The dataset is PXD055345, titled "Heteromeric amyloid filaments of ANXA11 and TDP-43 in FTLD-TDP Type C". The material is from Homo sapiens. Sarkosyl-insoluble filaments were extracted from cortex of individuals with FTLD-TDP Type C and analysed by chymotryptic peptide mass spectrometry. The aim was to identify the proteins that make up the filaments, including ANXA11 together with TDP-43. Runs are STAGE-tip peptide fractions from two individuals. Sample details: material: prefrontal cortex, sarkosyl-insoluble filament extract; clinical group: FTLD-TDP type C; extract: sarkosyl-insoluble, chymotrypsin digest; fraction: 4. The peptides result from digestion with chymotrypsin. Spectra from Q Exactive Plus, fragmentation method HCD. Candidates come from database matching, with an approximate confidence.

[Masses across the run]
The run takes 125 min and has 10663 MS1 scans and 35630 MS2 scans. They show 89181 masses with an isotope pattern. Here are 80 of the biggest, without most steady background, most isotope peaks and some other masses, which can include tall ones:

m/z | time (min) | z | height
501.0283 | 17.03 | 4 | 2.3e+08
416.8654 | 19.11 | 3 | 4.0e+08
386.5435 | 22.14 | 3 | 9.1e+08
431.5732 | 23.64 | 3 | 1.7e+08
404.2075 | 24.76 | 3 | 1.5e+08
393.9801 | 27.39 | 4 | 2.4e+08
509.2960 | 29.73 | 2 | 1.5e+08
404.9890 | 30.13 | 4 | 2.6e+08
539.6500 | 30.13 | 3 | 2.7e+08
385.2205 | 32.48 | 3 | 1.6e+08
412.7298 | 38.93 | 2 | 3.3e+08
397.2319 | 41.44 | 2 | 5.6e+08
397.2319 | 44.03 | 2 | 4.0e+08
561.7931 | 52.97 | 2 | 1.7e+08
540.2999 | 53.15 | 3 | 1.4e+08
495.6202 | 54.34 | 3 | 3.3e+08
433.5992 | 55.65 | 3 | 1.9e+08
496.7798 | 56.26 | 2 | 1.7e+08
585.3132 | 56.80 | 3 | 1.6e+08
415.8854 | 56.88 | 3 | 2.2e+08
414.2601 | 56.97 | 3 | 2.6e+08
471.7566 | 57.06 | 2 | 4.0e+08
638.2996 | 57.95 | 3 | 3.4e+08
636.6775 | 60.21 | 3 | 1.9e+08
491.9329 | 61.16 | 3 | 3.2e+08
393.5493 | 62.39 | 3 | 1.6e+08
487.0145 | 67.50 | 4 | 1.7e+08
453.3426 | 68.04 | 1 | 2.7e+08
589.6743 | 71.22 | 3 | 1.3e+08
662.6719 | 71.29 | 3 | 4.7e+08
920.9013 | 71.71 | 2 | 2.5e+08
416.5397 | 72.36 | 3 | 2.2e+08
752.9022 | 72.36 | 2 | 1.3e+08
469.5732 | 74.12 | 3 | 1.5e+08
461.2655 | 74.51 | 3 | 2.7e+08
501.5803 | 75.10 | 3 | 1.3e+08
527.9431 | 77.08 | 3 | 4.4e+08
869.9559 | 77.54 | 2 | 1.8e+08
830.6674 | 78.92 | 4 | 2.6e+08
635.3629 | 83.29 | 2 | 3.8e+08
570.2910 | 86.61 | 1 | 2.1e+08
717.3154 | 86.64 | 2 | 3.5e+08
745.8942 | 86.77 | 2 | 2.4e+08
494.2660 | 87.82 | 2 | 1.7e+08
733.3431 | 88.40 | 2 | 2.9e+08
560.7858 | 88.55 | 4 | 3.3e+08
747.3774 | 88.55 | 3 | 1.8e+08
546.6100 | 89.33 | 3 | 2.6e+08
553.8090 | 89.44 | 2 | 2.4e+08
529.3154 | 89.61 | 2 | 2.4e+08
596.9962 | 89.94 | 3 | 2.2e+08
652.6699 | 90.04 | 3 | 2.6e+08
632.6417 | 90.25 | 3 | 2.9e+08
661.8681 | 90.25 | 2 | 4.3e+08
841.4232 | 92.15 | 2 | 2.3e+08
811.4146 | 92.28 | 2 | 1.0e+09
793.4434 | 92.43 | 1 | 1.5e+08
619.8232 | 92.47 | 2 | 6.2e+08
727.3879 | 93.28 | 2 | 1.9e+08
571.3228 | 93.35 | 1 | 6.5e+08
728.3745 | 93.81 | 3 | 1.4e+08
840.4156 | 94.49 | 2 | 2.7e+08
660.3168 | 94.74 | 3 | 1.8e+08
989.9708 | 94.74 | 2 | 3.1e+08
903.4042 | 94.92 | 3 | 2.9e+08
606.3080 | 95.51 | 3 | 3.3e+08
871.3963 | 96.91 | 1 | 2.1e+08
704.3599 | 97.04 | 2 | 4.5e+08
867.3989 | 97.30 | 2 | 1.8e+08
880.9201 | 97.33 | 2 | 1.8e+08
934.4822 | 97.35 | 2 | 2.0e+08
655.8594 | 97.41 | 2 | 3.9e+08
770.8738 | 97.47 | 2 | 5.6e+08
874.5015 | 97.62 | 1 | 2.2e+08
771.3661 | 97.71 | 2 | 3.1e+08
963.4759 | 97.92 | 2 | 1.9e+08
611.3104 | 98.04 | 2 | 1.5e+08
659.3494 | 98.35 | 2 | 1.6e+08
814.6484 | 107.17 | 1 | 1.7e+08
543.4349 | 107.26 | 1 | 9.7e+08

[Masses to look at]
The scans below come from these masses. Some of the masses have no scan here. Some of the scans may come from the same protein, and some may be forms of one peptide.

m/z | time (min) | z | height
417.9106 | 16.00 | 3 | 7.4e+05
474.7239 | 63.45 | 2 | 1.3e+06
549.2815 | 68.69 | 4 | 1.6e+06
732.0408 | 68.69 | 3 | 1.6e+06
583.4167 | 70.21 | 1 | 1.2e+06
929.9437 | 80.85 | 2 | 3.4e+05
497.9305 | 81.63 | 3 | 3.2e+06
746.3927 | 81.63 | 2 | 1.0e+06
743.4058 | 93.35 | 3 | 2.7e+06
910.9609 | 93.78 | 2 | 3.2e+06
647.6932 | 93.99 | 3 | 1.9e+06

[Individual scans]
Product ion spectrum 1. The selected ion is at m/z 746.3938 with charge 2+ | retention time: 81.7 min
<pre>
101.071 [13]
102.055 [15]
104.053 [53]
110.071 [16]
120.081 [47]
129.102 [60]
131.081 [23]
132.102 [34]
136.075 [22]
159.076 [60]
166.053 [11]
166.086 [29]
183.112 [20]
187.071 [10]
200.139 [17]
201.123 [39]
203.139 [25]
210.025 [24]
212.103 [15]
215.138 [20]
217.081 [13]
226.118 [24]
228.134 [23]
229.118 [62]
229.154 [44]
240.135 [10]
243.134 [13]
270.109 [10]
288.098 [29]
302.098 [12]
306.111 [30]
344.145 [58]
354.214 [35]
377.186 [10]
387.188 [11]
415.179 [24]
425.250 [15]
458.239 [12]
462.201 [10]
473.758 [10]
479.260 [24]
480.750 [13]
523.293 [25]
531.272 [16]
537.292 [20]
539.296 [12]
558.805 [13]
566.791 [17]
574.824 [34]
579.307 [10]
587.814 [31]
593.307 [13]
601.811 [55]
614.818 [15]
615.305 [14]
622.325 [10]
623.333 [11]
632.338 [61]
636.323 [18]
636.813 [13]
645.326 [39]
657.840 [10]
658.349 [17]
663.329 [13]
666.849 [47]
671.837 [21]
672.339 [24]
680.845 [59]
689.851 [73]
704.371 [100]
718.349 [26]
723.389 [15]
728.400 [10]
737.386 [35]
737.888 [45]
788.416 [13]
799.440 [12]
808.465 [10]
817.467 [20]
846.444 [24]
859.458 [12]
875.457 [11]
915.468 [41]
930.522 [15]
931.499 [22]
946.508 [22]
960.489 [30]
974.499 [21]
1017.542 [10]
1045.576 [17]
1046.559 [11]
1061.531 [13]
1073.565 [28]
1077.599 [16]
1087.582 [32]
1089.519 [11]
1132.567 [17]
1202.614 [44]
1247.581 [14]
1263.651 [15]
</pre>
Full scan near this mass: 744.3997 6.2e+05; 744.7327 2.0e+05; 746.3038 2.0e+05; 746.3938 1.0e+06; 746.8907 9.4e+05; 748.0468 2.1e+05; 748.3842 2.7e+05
Leading candidate: LDDAFRKNLESAL
Estimated probability: 0.99
Lower-ranked matches: none close
Labelled peaks: imm(E) 102.055 | imm(F) 120.081 | SA-CO internal 131.081 | y1 132.102 | SA internal 159.076 | DA internal 187.071 | NL-CO internal 200.139 | a2 201.123 | y2 203.139 | LE-CO internal 215.138 | ES internal 217.081 | NL internal 228.134 | b2 229.118 | LE internal 243.134 | DDA internal 302.098 | b3 344.145 | a4 387.188 | b4 415.179 | b8 2+ 480.750 | b9 2+ 537.292 | y10 2+ 574.824 | b10 2+ 601.811 | y11-H2O 2+ 623.333 | y11 2+ 632.338 | b11-H2O 2+ 636.323 | b11-NH3 2+ 636.813 | b11 2+ 645.326 | b12-H2O 2+ 671.837 | b12-NH3 2+ 672.339 | b12 2+ 680.845 | y12 2+ 689.851 | b6 718.349 | prec-H2O 2+ 737.386 | prec-NH3 2+ 737.888 | b7 846.444 | b8 960.489 | a9 1045.576 | b9 1073.565 | y9 1077.599 | b10 1202.614

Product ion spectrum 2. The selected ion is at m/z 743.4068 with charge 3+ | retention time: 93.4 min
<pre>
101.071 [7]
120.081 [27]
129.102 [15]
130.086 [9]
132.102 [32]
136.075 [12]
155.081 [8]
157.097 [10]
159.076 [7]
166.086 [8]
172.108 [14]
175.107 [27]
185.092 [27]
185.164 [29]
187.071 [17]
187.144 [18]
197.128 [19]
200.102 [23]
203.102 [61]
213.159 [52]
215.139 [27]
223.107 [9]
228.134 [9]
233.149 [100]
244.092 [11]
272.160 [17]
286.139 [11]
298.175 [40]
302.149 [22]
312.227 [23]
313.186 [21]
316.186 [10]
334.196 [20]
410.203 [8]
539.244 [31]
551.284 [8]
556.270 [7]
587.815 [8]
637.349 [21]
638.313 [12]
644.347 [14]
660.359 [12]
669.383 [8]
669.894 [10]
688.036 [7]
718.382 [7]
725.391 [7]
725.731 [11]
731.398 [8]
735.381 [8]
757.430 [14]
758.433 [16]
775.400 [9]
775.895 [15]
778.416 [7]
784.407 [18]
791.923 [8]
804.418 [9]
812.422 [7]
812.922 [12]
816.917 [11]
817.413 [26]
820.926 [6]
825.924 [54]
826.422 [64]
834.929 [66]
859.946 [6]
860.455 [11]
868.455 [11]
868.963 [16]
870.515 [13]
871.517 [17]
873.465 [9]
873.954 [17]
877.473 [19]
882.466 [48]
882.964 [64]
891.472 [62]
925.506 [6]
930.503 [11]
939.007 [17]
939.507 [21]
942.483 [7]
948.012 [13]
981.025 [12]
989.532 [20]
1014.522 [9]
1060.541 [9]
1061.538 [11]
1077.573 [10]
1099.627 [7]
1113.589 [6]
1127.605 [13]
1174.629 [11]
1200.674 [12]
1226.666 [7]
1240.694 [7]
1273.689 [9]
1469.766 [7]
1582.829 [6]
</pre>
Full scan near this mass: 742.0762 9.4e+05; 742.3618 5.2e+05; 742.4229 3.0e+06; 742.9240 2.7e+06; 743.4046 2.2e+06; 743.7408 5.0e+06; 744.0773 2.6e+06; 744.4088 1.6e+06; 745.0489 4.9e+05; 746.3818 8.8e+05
Leading candidate: QALNEVKGRILDDDTIITTL
Estimated probability: 0.90
Lower-ranked matches: none close
Labelled peaks: a1 101.071 | y1 132.102 | a2 172.108 | TT-CO internal 175.107 | TT-H2O internal 185.092 | b2 200.102 | TT internal 203.102 | y2-H2O 215.139 | LN internal 228.134 | y2 233.149 | NE internal 244.092 | b3 313.186 | y3-H2O 316.186 | y3 334.196 | b4-NH3 410.203 | b5-NH3 539.244 | b5 556.270 | b6-NH3 638.313 | b12 2+ 669.383 | b13-NH3 2+ 718.382 | y7-H2O 758.433 | b14-H2O 2+ 775.400 | b14-NH3 2+ 775.895 | b14 2+ 784.407 | b15-H2O 2+ 825.924 | b15-NH3 2+ 826.422 | b15 2+ 834.929 | b16-H2O 2+ 882.466 | b16-NH3 2+ 882.964 | y8 891.472 | b17-H2O 2+ 939.007 | b17-NH3 2+ 939.507 | b17 2+ 948.012 | b18-H2O 2+ 989.532

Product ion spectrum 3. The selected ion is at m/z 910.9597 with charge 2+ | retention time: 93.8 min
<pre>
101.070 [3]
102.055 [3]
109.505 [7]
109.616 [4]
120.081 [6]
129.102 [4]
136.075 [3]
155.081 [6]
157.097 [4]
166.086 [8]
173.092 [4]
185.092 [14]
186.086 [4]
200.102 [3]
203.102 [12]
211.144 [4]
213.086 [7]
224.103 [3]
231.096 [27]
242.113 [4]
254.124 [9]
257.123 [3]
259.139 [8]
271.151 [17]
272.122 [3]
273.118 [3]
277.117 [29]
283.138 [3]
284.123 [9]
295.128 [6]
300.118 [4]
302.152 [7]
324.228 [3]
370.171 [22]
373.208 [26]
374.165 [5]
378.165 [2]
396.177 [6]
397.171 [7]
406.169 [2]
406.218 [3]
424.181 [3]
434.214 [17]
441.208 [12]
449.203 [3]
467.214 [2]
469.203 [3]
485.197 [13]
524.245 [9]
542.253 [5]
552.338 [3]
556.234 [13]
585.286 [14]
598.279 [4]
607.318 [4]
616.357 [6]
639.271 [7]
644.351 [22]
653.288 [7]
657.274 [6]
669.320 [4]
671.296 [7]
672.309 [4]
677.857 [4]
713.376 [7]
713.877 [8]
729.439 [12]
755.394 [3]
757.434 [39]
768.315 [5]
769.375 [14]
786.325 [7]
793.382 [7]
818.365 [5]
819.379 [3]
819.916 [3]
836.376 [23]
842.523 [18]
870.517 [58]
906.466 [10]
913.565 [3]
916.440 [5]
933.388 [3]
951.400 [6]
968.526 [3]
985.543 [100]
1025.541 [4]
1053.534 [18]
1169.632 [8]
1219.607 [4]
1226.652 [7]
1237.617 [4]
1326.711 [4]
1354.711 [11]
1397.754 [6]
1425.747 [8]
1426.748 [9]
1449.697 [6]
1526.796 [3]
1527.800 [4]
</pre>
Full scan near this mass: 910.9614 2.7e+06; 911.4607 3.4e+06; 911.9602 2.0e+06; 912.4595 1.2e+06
Leading candidate: NRYPLIIDPSGQATEF
Estimated probability: 0.99
Lower-ranked matches: none close
Labelled peaks: imm(Q) 101.070 | imm(E) 102.055 | imm(F) 120.081 | imm(Y) 136.075 | AT-H2O internal 155.081 | PS-CO internal 157.097 | y1 166.086 | AT internal 173.092 | PS internal 185.092 | GQ internal 186.086 | QA internal 200.102 | TE-CO internal 203.102 | PL internal 211.144 | DP internal 213.086 | PSG-H2O internal 224.103 | TE internal 231.096 | PSG internal 242.113 | b2-NH3 254.124 | GQA internal 257.123 | b2 271.151 | SGQ internal 273.118 | y2-H2O 277.117 | y2 295.128 | DPS internal 300.118 | PLI internal 324.228 | PSGQ internal 370.171 | y3-H2O 378.165 | y3 396.177 | a3 406.218 | b3 434.214 | PSGQA internal 441.208 | y4-H2O 449.203 | y4 467.214 | PSGQAT internal 542.253 | PLIID internal 552.338 | a5 616.357 | b5 644.351 | b12 2+ 677.857 | b13 2+ 713.376 | b13 2+ isotope 713.877 | a6 729.439 | b14-NH3 2+ 755.394 | b6 757.434 | y8-H2O 818.365 | b15-NH3 2+ 819.916 | y8 836.376 | a7 842.523 | b7 870.517 | y9-H2O 933.388 | y9 951.400 | b8-NH3 968.526 | b8 985.543 | b10 1169.632 | b11 1226.652 | a12 1326.711 | b12 1354.711 | a13 1397.754 | b13 1425.747 | b13 isotope 1426.748 | b14 1526.796 | b14 isotope 1527.800

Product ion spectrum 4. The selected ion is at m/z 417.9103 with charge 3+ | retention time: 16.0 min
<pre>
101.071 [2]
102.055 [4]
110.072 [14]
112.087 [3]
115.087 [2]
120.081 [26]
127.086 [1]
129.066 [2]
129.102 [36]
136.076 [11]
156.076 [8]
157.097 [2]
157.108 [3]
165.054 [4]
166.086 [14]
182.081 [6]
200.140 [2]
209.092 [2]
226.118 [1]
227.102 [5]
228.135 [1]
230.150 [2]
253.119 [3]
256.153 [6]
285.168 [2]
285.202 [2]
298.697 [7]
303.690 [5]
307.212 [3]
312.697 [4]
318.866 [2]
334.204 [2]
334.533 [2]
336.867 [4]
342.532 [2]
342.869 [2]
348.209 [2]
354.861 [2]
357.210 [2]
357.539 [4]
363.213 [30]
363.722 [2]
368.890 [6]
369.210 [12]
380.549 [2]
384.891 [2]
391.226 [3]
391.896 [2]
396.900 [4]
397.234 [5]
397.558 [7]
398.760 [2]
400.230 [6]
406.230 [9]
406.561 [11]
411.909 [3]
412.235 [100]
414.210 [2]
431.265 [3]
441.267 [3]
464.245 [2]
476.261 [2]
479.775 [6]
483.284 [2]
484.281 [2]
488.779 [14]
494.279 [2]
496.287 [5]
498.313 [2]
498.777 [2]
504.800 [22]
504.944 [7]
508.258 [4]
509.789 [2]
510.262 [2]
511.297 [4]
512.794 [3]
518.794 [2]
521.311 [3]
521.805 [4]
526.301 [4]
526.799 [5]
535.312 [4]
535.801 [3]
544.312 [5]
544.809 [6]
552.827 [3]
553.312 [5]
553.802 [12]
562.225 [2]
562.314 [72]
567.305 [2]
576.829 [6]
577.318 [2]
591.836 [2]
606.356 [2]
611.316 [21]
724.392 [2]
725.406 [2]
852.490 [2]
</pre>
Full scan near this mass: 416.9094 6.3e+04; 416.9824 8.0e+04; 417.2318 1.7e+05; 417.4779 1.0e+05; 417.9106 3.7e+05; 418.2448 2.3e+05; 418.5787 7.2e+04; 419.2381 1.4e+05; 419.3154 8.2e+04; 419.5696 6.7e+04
Leading candidate: KDRKITRTSF
Estimated probability: 0.99
Lower-ranked matches: none close
Labelled peaks: imm(R-NH3) 112.087 | imm(F) 120.081 | y1 166.086 | b2-H2O 226.118 | b2-NH3 227.102 | y2 253.119 | b4-NH3 2+ 256.153 | RK internal 285.202 | b5-NH3 2+ 312.697 | y8 3+ 336.867 | b6-NH3 2+ 363.213 | b3 400.230 | prec-H2O 3+ 411.909 | prec-NH3 3+ 412.235 | b7-NH3 2+ 441.267 | y8-NH3 2+ 496.287 | y8 2+ 504.800 | y4 510.262 | b4-NH3 511.297 | b9-NH3 2+ 535.312 | y9-H2O 2+ 553.312 | y9-NH3 2+ 553.802 | y9 2+ 562.314 | y5 611.316 | y6 724.392 | y7 852.490

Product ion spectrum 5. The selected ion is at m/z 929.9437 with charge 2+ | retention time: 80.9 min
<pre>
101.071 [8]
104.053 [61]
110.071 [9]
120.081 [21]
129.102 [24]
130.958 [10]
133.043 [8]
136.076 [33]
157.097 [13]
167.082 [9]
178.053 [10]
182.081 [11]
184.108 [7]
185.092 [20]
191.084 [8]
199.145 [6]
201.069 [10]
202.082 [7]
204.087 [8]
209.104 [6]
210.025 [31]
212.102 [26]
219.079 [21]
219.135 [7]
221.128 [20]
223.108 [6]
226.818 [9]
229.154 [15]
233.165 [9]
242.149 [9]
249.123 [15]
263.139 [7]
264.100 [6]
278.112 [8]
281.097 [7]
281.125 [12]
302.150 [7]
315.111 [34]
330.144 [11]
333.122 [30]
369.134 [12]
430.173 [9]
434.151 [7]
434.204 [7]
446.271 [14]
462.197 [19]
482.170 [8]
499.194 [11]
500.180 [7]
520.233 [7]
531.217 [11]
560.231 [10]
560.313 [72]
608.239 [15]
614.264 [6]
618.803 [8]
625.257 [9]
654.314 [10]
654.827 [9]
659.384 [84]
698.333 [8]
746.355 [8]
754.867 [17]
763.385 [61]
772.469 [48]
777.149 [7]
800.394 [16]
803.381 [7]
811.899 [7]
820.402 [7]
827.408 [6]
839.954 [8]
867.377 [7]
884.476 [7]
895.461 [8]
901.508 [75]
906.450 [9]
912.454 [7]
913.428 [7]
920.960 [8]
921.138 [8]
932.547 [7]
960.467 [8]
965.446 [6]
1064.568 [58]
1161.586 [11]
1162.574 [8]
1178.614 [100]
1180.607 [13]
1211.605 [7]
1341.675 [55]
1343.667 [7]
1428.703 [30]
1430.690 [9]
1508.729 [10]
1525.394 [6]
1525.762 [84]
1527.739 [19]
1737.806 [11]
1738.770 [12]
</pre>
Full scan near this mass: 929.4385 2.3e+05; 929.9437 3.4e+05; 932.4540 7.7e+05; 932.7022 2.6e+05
Leading candidate: MSNPSYNYEIVNRASL isolated at M+1
Estimated probability: 0.99
Lower-ranked matches: none close
Labelled peaks: imm(M) 104.053 | imm(Y) 136.076 | PS-CO internal 157.097 | PS-H2O internal 167.082 | NP-CO internal 184.108 | PS internal 185.092 | a2 191.084 | b2-H2O 201.069 | SN internal 202.082 | NP internal 212.102 | b2 219.079 | y2 219.135 | YN internal 278.112 | b3-H2O 315.111 | b3 333.122 | b4 430.173 | y4 446.271 | NPSY internal 462.197 | b5-H2O 499.194 | b5-NH3 500.180 | y5 560.313 | PSYNY internal 625.257 | y6 659.384 | y13-NH3 2+ 754.867 | y13 2+ 763.385 | y7 772.469 | y14-NH3 2+ 811.899 | y14 2+ 820.402 | y8-NH3 884.476 | y8 901.508 | y9 1064.568 | y10-NH3 1161.586 | y10 1178.614 | y11 1341.675 | y12 1428.703 | y13-NH3 1508.729 | y13 1525.762

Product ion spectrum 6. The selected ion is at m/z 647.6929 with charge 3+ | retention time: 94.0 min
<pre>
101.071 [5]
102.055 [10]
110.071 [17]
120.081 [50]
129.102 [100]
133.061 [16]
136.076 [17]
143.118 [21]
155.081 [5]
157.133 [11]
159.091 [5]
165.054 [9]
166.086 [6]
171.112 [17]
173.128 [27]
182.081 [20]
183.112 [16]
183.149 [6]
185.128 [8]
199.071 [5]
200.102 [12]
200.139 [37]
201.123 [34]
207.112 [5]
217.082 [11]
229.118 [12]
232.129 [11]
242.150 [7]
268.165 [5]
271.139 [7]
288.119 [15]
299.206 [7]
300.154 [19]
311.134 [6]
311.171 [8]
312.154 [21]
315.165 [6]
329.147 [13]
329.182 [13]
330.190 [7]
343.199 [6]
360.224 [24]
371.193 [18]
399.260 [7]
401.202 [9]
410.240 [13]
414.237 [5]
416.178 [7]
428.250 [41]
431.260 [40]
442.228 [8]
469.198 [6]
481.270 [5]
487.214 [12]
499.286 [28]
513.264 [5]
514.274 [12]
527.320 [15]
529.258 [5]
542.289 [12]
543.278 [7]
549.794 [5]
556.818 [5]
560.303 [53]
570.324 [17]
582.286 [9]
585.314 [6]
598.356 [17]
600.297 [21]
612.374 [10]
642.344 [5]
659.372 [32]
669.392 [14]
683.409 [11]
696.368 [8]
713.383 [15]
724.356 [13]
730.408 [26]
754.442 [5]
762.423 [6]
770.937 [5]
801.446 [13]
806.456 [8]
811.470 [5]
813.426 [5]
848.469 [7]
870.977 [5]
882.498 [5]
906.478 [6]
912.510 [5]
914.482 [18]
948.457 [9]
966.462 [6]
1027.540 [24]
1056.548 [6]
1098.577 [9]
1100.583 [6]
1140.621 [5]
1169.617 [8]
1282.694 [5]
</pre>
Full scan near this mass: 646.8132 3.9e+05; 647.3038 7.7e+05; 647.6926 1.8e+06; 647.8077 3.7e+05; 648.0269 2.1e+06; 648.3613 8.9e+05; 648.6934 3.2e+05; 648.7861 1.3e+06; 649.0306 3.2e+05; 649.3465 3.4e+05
Leading candidate: ISEAQAIKADLAAVEAKVN
Estimated probability: 0.99
Lower-ranked matches: none close
Labelled peaks: imm(Q) 101.071 | imm(E) 102.055 | y1 133.061 | a2 173.128 | b2-H2O 183.112 | b2 201.123 | y2 232.129 | AAV internal 242.150 | AQA internal 271.139 | SEA internal 288.119 | AKV internal 299.206 | ADL internal 300.154 | EAQ-H2O internal 311.134 | EAK-H2O internal 311.171 | b3-H2O 312.154 | KAD internal 315.165 | EAQ internal 329.147 | EAK internal 329.182 | y6 2+ 330.190 | y3-NH3 343.199 | y3 360.224 | ADLA internal 371.193 | b4 401.202 | y4-NH3 414.237 | SEAQ internal 416.178 | IKAD internal 428.250 | y4 431.260 | b10 2+ 514.274 | b5 529.258 | y5-H2O 542.289 | y5-NH3 543.278 | y5 560.303 | b6-H2O 582.286 | b6 600.297 | y6-NH3 642.344 | y6 659.372 | b7 713.383 | y7 730.408 | y15-NH3 2+ 762.423 | y15 2+ 770.937 | y8 801.446 | y16 2+ 806.456 | y17 2+ 870.977 | b9 912.510 | b10 1027.540 | y11 1100.583 | b11 1140.621 | b13 1282.694

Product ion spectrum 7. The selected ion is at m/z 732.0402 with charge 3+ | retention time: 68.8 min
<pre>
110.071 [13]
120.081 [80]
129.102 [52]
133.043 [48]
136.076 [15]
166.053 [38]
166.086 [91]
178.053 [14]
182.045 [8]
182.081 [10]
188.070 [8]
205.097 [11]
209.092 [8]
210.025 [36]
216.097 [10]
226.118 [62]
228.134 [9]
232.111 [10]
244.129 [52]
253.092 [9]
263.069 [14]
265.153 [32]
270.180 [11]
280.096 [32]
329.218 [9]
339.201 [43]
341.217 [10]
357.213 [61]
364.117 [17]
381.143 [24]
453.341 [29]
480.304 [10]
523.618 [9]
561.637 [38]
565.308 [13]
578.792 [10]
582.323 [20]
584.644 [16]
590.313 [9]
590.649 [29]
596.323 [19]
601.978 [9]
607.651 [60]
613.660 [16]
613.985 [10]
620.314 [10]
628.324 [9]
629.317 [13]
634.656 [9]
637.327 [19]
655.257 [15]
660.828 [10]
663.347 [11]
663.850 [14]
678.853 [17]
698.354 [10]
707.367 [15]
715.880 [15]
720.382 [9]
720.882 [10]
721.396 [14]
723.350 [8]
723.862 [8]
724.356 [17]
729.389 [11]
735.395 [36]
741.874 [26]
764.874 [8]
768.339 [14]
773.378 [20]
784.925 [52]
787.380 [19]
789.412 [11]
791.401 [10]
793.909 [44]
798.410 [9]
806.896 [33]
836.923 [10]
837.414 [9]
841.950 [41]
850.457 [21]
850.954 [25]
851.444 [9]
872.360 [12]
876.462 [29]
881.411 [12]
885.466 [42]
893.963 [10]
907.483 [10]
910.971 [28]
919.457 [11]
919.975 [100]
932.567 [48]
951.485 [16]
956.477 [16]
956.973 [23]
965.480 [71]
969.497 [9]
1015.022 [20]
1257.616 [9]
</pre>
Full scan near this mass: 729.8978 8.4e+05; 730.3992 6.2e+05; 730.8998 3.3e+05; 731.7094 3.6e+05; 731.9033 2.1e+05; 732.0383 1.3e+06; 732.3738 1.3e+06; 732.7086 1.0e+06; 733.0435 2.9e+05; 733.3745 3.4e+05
Leading candidate: DKLPQPPSHREAIVNSC(+57.02)VF
Estimated probability: 0.99
Lower-ranked matches: none close
Labelled peaks: imm(H) 110.071 | imm(F) 120.081 | imm(C(cam)) 133.043 | y1 166.086 | b2-H2O 226.118 | b2 244.129 | y2 265.153 | a3 329.218 | b3-H2O 339.201 | b3 357.213 | b5 582.323 | b12 2+ 678.853 | b13 2+ 735.395 | b14 2+ 784.925 | y14 2+ 806.896 | b15 2+ 841.950 | b16-H2O 2+ 876.462 | b16 2+ 885.466 | y16 2+ 919.457 | b17-H2O 2+ 956.477 | b17-NH3 2+ 956.973 | b17 2+ 965.480 | b18 2+ 1015.022

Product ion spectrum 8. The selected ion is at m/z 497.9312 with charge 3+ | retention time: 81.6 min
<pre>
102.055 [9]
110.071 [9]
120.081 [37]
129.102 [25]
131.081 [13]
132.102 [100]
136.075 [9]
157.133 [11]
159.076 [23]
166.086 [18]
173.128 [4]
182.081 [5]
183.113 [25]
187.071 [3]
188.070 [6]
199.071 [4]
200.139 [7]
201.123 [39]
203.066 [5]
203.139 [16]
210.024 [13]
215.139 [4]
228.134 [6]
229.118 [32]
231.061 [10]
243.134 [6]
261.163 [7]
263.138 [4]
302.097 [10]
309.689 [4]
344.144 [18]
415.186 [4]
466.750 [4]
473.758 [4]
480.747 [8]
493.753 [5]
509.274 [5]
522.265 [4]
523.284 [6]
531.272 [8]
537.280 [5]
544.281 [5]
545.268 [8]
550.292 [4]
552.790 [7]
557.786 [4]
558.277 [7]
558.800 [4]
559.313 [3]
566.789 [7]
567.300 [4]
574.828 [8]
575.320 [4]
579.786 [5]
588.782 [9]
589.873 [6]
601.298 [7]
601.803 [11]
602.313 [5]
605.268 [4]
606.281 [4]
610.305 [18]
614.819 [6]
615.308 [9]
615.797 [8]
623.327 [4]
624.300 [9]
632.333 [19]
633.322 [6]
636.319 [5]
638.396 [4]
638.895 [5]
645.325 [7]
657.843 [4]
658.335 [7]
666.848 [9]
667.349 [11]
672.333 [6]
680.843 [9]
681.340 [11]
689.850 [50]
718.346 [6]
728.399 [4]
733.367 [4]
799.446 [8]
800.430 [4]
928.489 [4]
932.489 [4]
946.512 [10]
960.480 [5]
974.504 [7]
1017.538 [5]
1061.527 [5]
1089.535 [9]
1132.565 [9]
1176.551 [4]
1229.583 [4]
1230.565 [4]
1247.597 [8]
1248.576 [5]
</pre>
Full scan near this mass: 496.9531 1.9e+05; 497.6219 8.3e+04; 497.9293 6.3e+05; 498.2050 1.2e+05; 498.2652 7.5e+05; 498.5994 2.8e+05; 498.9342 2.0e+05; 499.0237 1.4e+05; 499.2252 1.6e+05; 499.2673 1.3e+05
Same neutral mass as scan 1, at another charge and at about the same time. The peaks in common include that scan's b10 2+, b11 2+, b12 2+, y1, y2, y10 2+, y11 2+ and y12 2+.
Leading candidate: LDDAFRKNLESAL
Estimated probability: 0.99
Lower-ranked matches: none close
Labelled peaks: imm(E) 102.055 | imm(F) 120.081 | SA-CO internal 131.081 | y1 132.102 | SA internal 159.076 | DA internal 187.071 | NL-CO internal 200.139 | a2 201.123 | DD-CO internal 203.066 | y2 203.139 | LE-CO internal 215.139 | NL internal 228.134 | b2 229.118 | DD internal 231.061 | LE internal 243.134 | DDA internal 302.097 | b3 344.144 | b4 415.186 | b8 2+ 480.747 | b9 2+ 537.280 | y10 2+ 574.828 | b10 2+ 601.803 | y11-H2O 2+ 623.327 | y11 2+ 632.333 | b11-H2O 2+ 636.319 | b11 2+ 645.325 | b12-NH3 2+ 672.333 | b12 2+ 680.843 | y12-NH3 2+ 681.340 | y12 2+ 689.850 | b6 718.346 | a8 932.489 | b8 960.480

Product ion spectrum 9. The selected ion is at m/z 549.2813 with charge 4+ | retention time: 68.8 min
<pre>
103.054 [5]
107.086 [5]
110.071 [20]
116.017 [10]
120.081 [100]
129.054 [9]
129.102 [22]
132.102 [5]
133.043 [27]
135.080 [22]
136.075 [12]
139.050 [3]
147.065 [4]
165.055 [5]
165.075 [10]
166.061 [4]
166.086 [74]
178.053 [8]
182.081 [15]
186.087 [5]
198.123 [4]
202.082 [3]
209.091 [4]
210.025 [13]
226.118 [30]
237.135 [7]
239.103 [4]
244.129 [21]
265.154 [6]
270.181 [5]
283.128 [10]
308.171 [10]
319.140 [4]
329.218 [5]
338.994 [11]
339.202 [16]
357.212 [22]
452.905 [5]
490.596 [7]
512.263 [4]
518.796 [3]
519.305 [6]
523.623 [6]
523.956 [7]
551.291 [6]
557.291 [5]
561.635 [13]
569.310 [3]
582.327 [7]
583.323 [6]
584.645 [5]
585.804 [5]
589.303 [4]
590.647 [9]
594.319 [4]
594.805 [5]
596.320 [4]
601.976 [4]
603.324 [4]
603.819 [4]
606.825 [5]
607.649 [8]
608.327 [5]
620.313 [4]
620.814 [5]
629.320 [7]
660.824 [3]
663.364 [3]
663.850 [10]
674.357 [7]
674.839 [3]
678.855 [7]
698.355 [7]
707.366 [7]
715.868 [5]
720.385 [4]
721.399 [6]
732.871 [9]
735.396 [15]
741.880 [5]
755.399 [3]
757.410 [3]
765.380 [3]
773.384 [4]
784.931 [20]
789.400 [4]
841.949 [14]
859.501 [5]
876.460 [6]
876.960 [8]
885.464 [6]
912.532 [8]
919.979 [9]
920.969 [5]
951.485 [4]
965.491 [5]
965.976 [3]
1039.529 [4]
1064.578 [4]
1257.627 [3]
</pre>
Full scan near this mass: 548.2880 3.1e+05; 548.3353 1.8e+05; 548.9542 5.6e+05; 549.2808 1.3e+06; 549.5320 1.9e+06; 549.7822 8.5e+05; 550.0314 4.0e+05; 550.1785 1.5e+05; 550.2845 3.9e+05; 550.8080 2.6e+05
Same neutral mass as scan 7, at another charge and at about the same time. Recurring here: that scan's b12 2+, b13 2+, b14 2+, b15 2+, b16 2+, b17 2+, y1 and y2.
Leading candidate: DKLPQPPSHREAIVNSC(+57.02)VF
Estimated probability: 0.99
Lower-ranked matches: none close
Labelled peaks: imm(H) 110.071 | imm(F) 120.081 | imm(C(cam)) 133.043 | y1 166.086 | NS internal 202.082 | b2-H2O 226.118 | b2 244.129 | y2 265.154 | a3 329.218 | b3-H2O 339.202 | b3 357.212 | b12 3+ 452.905 | b13 3+ 490.596 | b14 3+ 523.623 | b14 3+ isotope 523.956 | b15 3+ 561.635 | b5 582.327 | b16 3+ 590.647 | b12 2+ 678.855 | b13 2+ 735.396 | b14 2+ 784.931 | b15 2+ 841.949 | b16-H2O 2+ 876.460 | b16-NH3 2+ 876.960 | b16 2+ 885.464 | b17 2+ 965.491

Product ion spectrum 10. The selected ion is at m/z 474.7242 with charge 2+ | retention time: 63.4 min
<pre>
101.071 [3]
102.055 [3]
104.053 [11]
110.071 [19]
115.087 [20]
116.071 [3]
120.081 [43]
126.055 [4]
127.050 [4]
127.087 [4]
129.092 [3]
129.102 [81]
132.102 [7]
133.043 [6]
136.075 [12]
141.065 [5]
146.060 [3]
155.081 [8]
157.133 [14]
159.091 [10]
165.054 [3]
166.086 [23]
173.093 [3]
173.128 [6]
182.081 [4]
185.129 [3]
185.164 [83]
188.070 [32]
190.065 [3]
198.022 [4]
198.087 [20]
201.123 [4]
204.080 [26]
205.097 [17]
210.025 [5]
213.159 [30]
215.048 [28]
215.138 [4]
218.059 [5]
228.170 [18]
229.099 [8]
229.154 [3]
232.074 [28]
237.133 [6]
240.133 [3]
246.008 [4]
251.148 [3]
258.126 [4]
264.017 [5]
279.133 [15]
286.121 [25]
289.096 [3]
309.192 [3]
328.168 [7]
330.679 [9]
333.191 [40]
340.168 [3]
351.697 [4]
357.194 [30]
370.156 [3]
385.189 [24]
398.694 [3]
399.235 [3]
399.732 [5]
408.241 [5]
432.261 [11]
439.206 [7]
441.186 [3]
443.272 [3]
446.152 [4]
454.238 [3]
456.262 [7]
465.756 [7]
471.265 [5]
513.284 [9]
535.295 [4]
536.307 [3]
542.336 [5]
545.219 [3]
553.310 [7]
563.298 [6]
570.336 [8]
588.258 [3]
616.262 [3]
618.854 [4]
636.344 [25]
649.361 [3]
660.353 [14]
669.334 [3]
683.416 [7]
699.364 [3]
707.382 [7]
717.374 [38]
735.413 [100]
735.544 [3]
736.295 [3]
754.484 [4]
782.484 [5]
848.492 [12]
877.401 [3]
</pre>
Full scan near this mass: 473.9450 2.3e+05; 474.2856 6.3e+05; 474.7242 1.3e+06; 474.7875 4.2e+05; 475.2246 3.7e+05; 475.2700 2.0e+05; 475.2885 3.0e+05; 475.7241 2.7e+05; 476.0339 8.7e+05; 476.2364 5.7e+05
Leading candidate: AC(+57.02)GPMVKW
Estimated probability: 0.99
Lower-ranked matches: none close
Labelled peaks: imm(M) 104.053 | imm(C(cam)) 133.043 | imm(W) 159.091 | a2 204.080 | y1 205.097 | b2 232.074 | b3 289.096 | y5 2+ 330.679 | y2 333.191 | y3 432.261 | y7 2+ 439.206 | y4 563.298 | a6 588.258 | b6 616.262 | y5 660.353 | y6 717.374 | y7 877.401

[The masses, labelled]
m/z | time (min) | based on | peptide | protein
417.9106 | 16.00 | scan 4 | KDRKITRTSF | DYNC1H1
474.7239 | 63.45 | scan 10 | AC(+57.02)GPMVKW | DYNC1H1
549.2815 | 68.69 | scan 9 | DKLPQPPSHREAIVNSC(+57.02)VF | DYNC1H1
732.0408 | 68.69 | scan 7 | DKLPQPPSHREAIVNSC(+57.02)VF | DYNC1H1
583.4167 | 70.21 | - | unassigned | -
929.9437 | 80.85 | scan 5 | MSNPSYNYEIVNRASL isolated at M+1 | DYNC1H1
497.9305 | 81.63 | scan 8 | LDDAFRKNLESAL | DYNC1H1
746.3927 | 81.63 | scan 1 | LDDAFRKNLESAL | DYNC1H1
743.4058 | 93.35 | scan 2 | QALNEVKGRILDDDTIITTL | DYNC1H1
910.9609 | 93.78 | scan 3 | NRYPLIIDPSGQATEF | DYNC1H1
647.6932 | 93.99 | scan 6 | ISEAQAIKADLAAVEAKVN | DYNC1H1

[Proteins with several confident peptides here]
- Scans 1, 2, 3, 4, 5, 6, 7, 8, 9 and 10: 8 peptides of Cytoplasmic dynein 1 heavy chain 1 (DYNC1H1, Q14204). These scans cover residues 3131-3149, 3372-3395, 3455-3473, 3584-3599, 3605-3627 and 3751-3770 of its 4646 residues.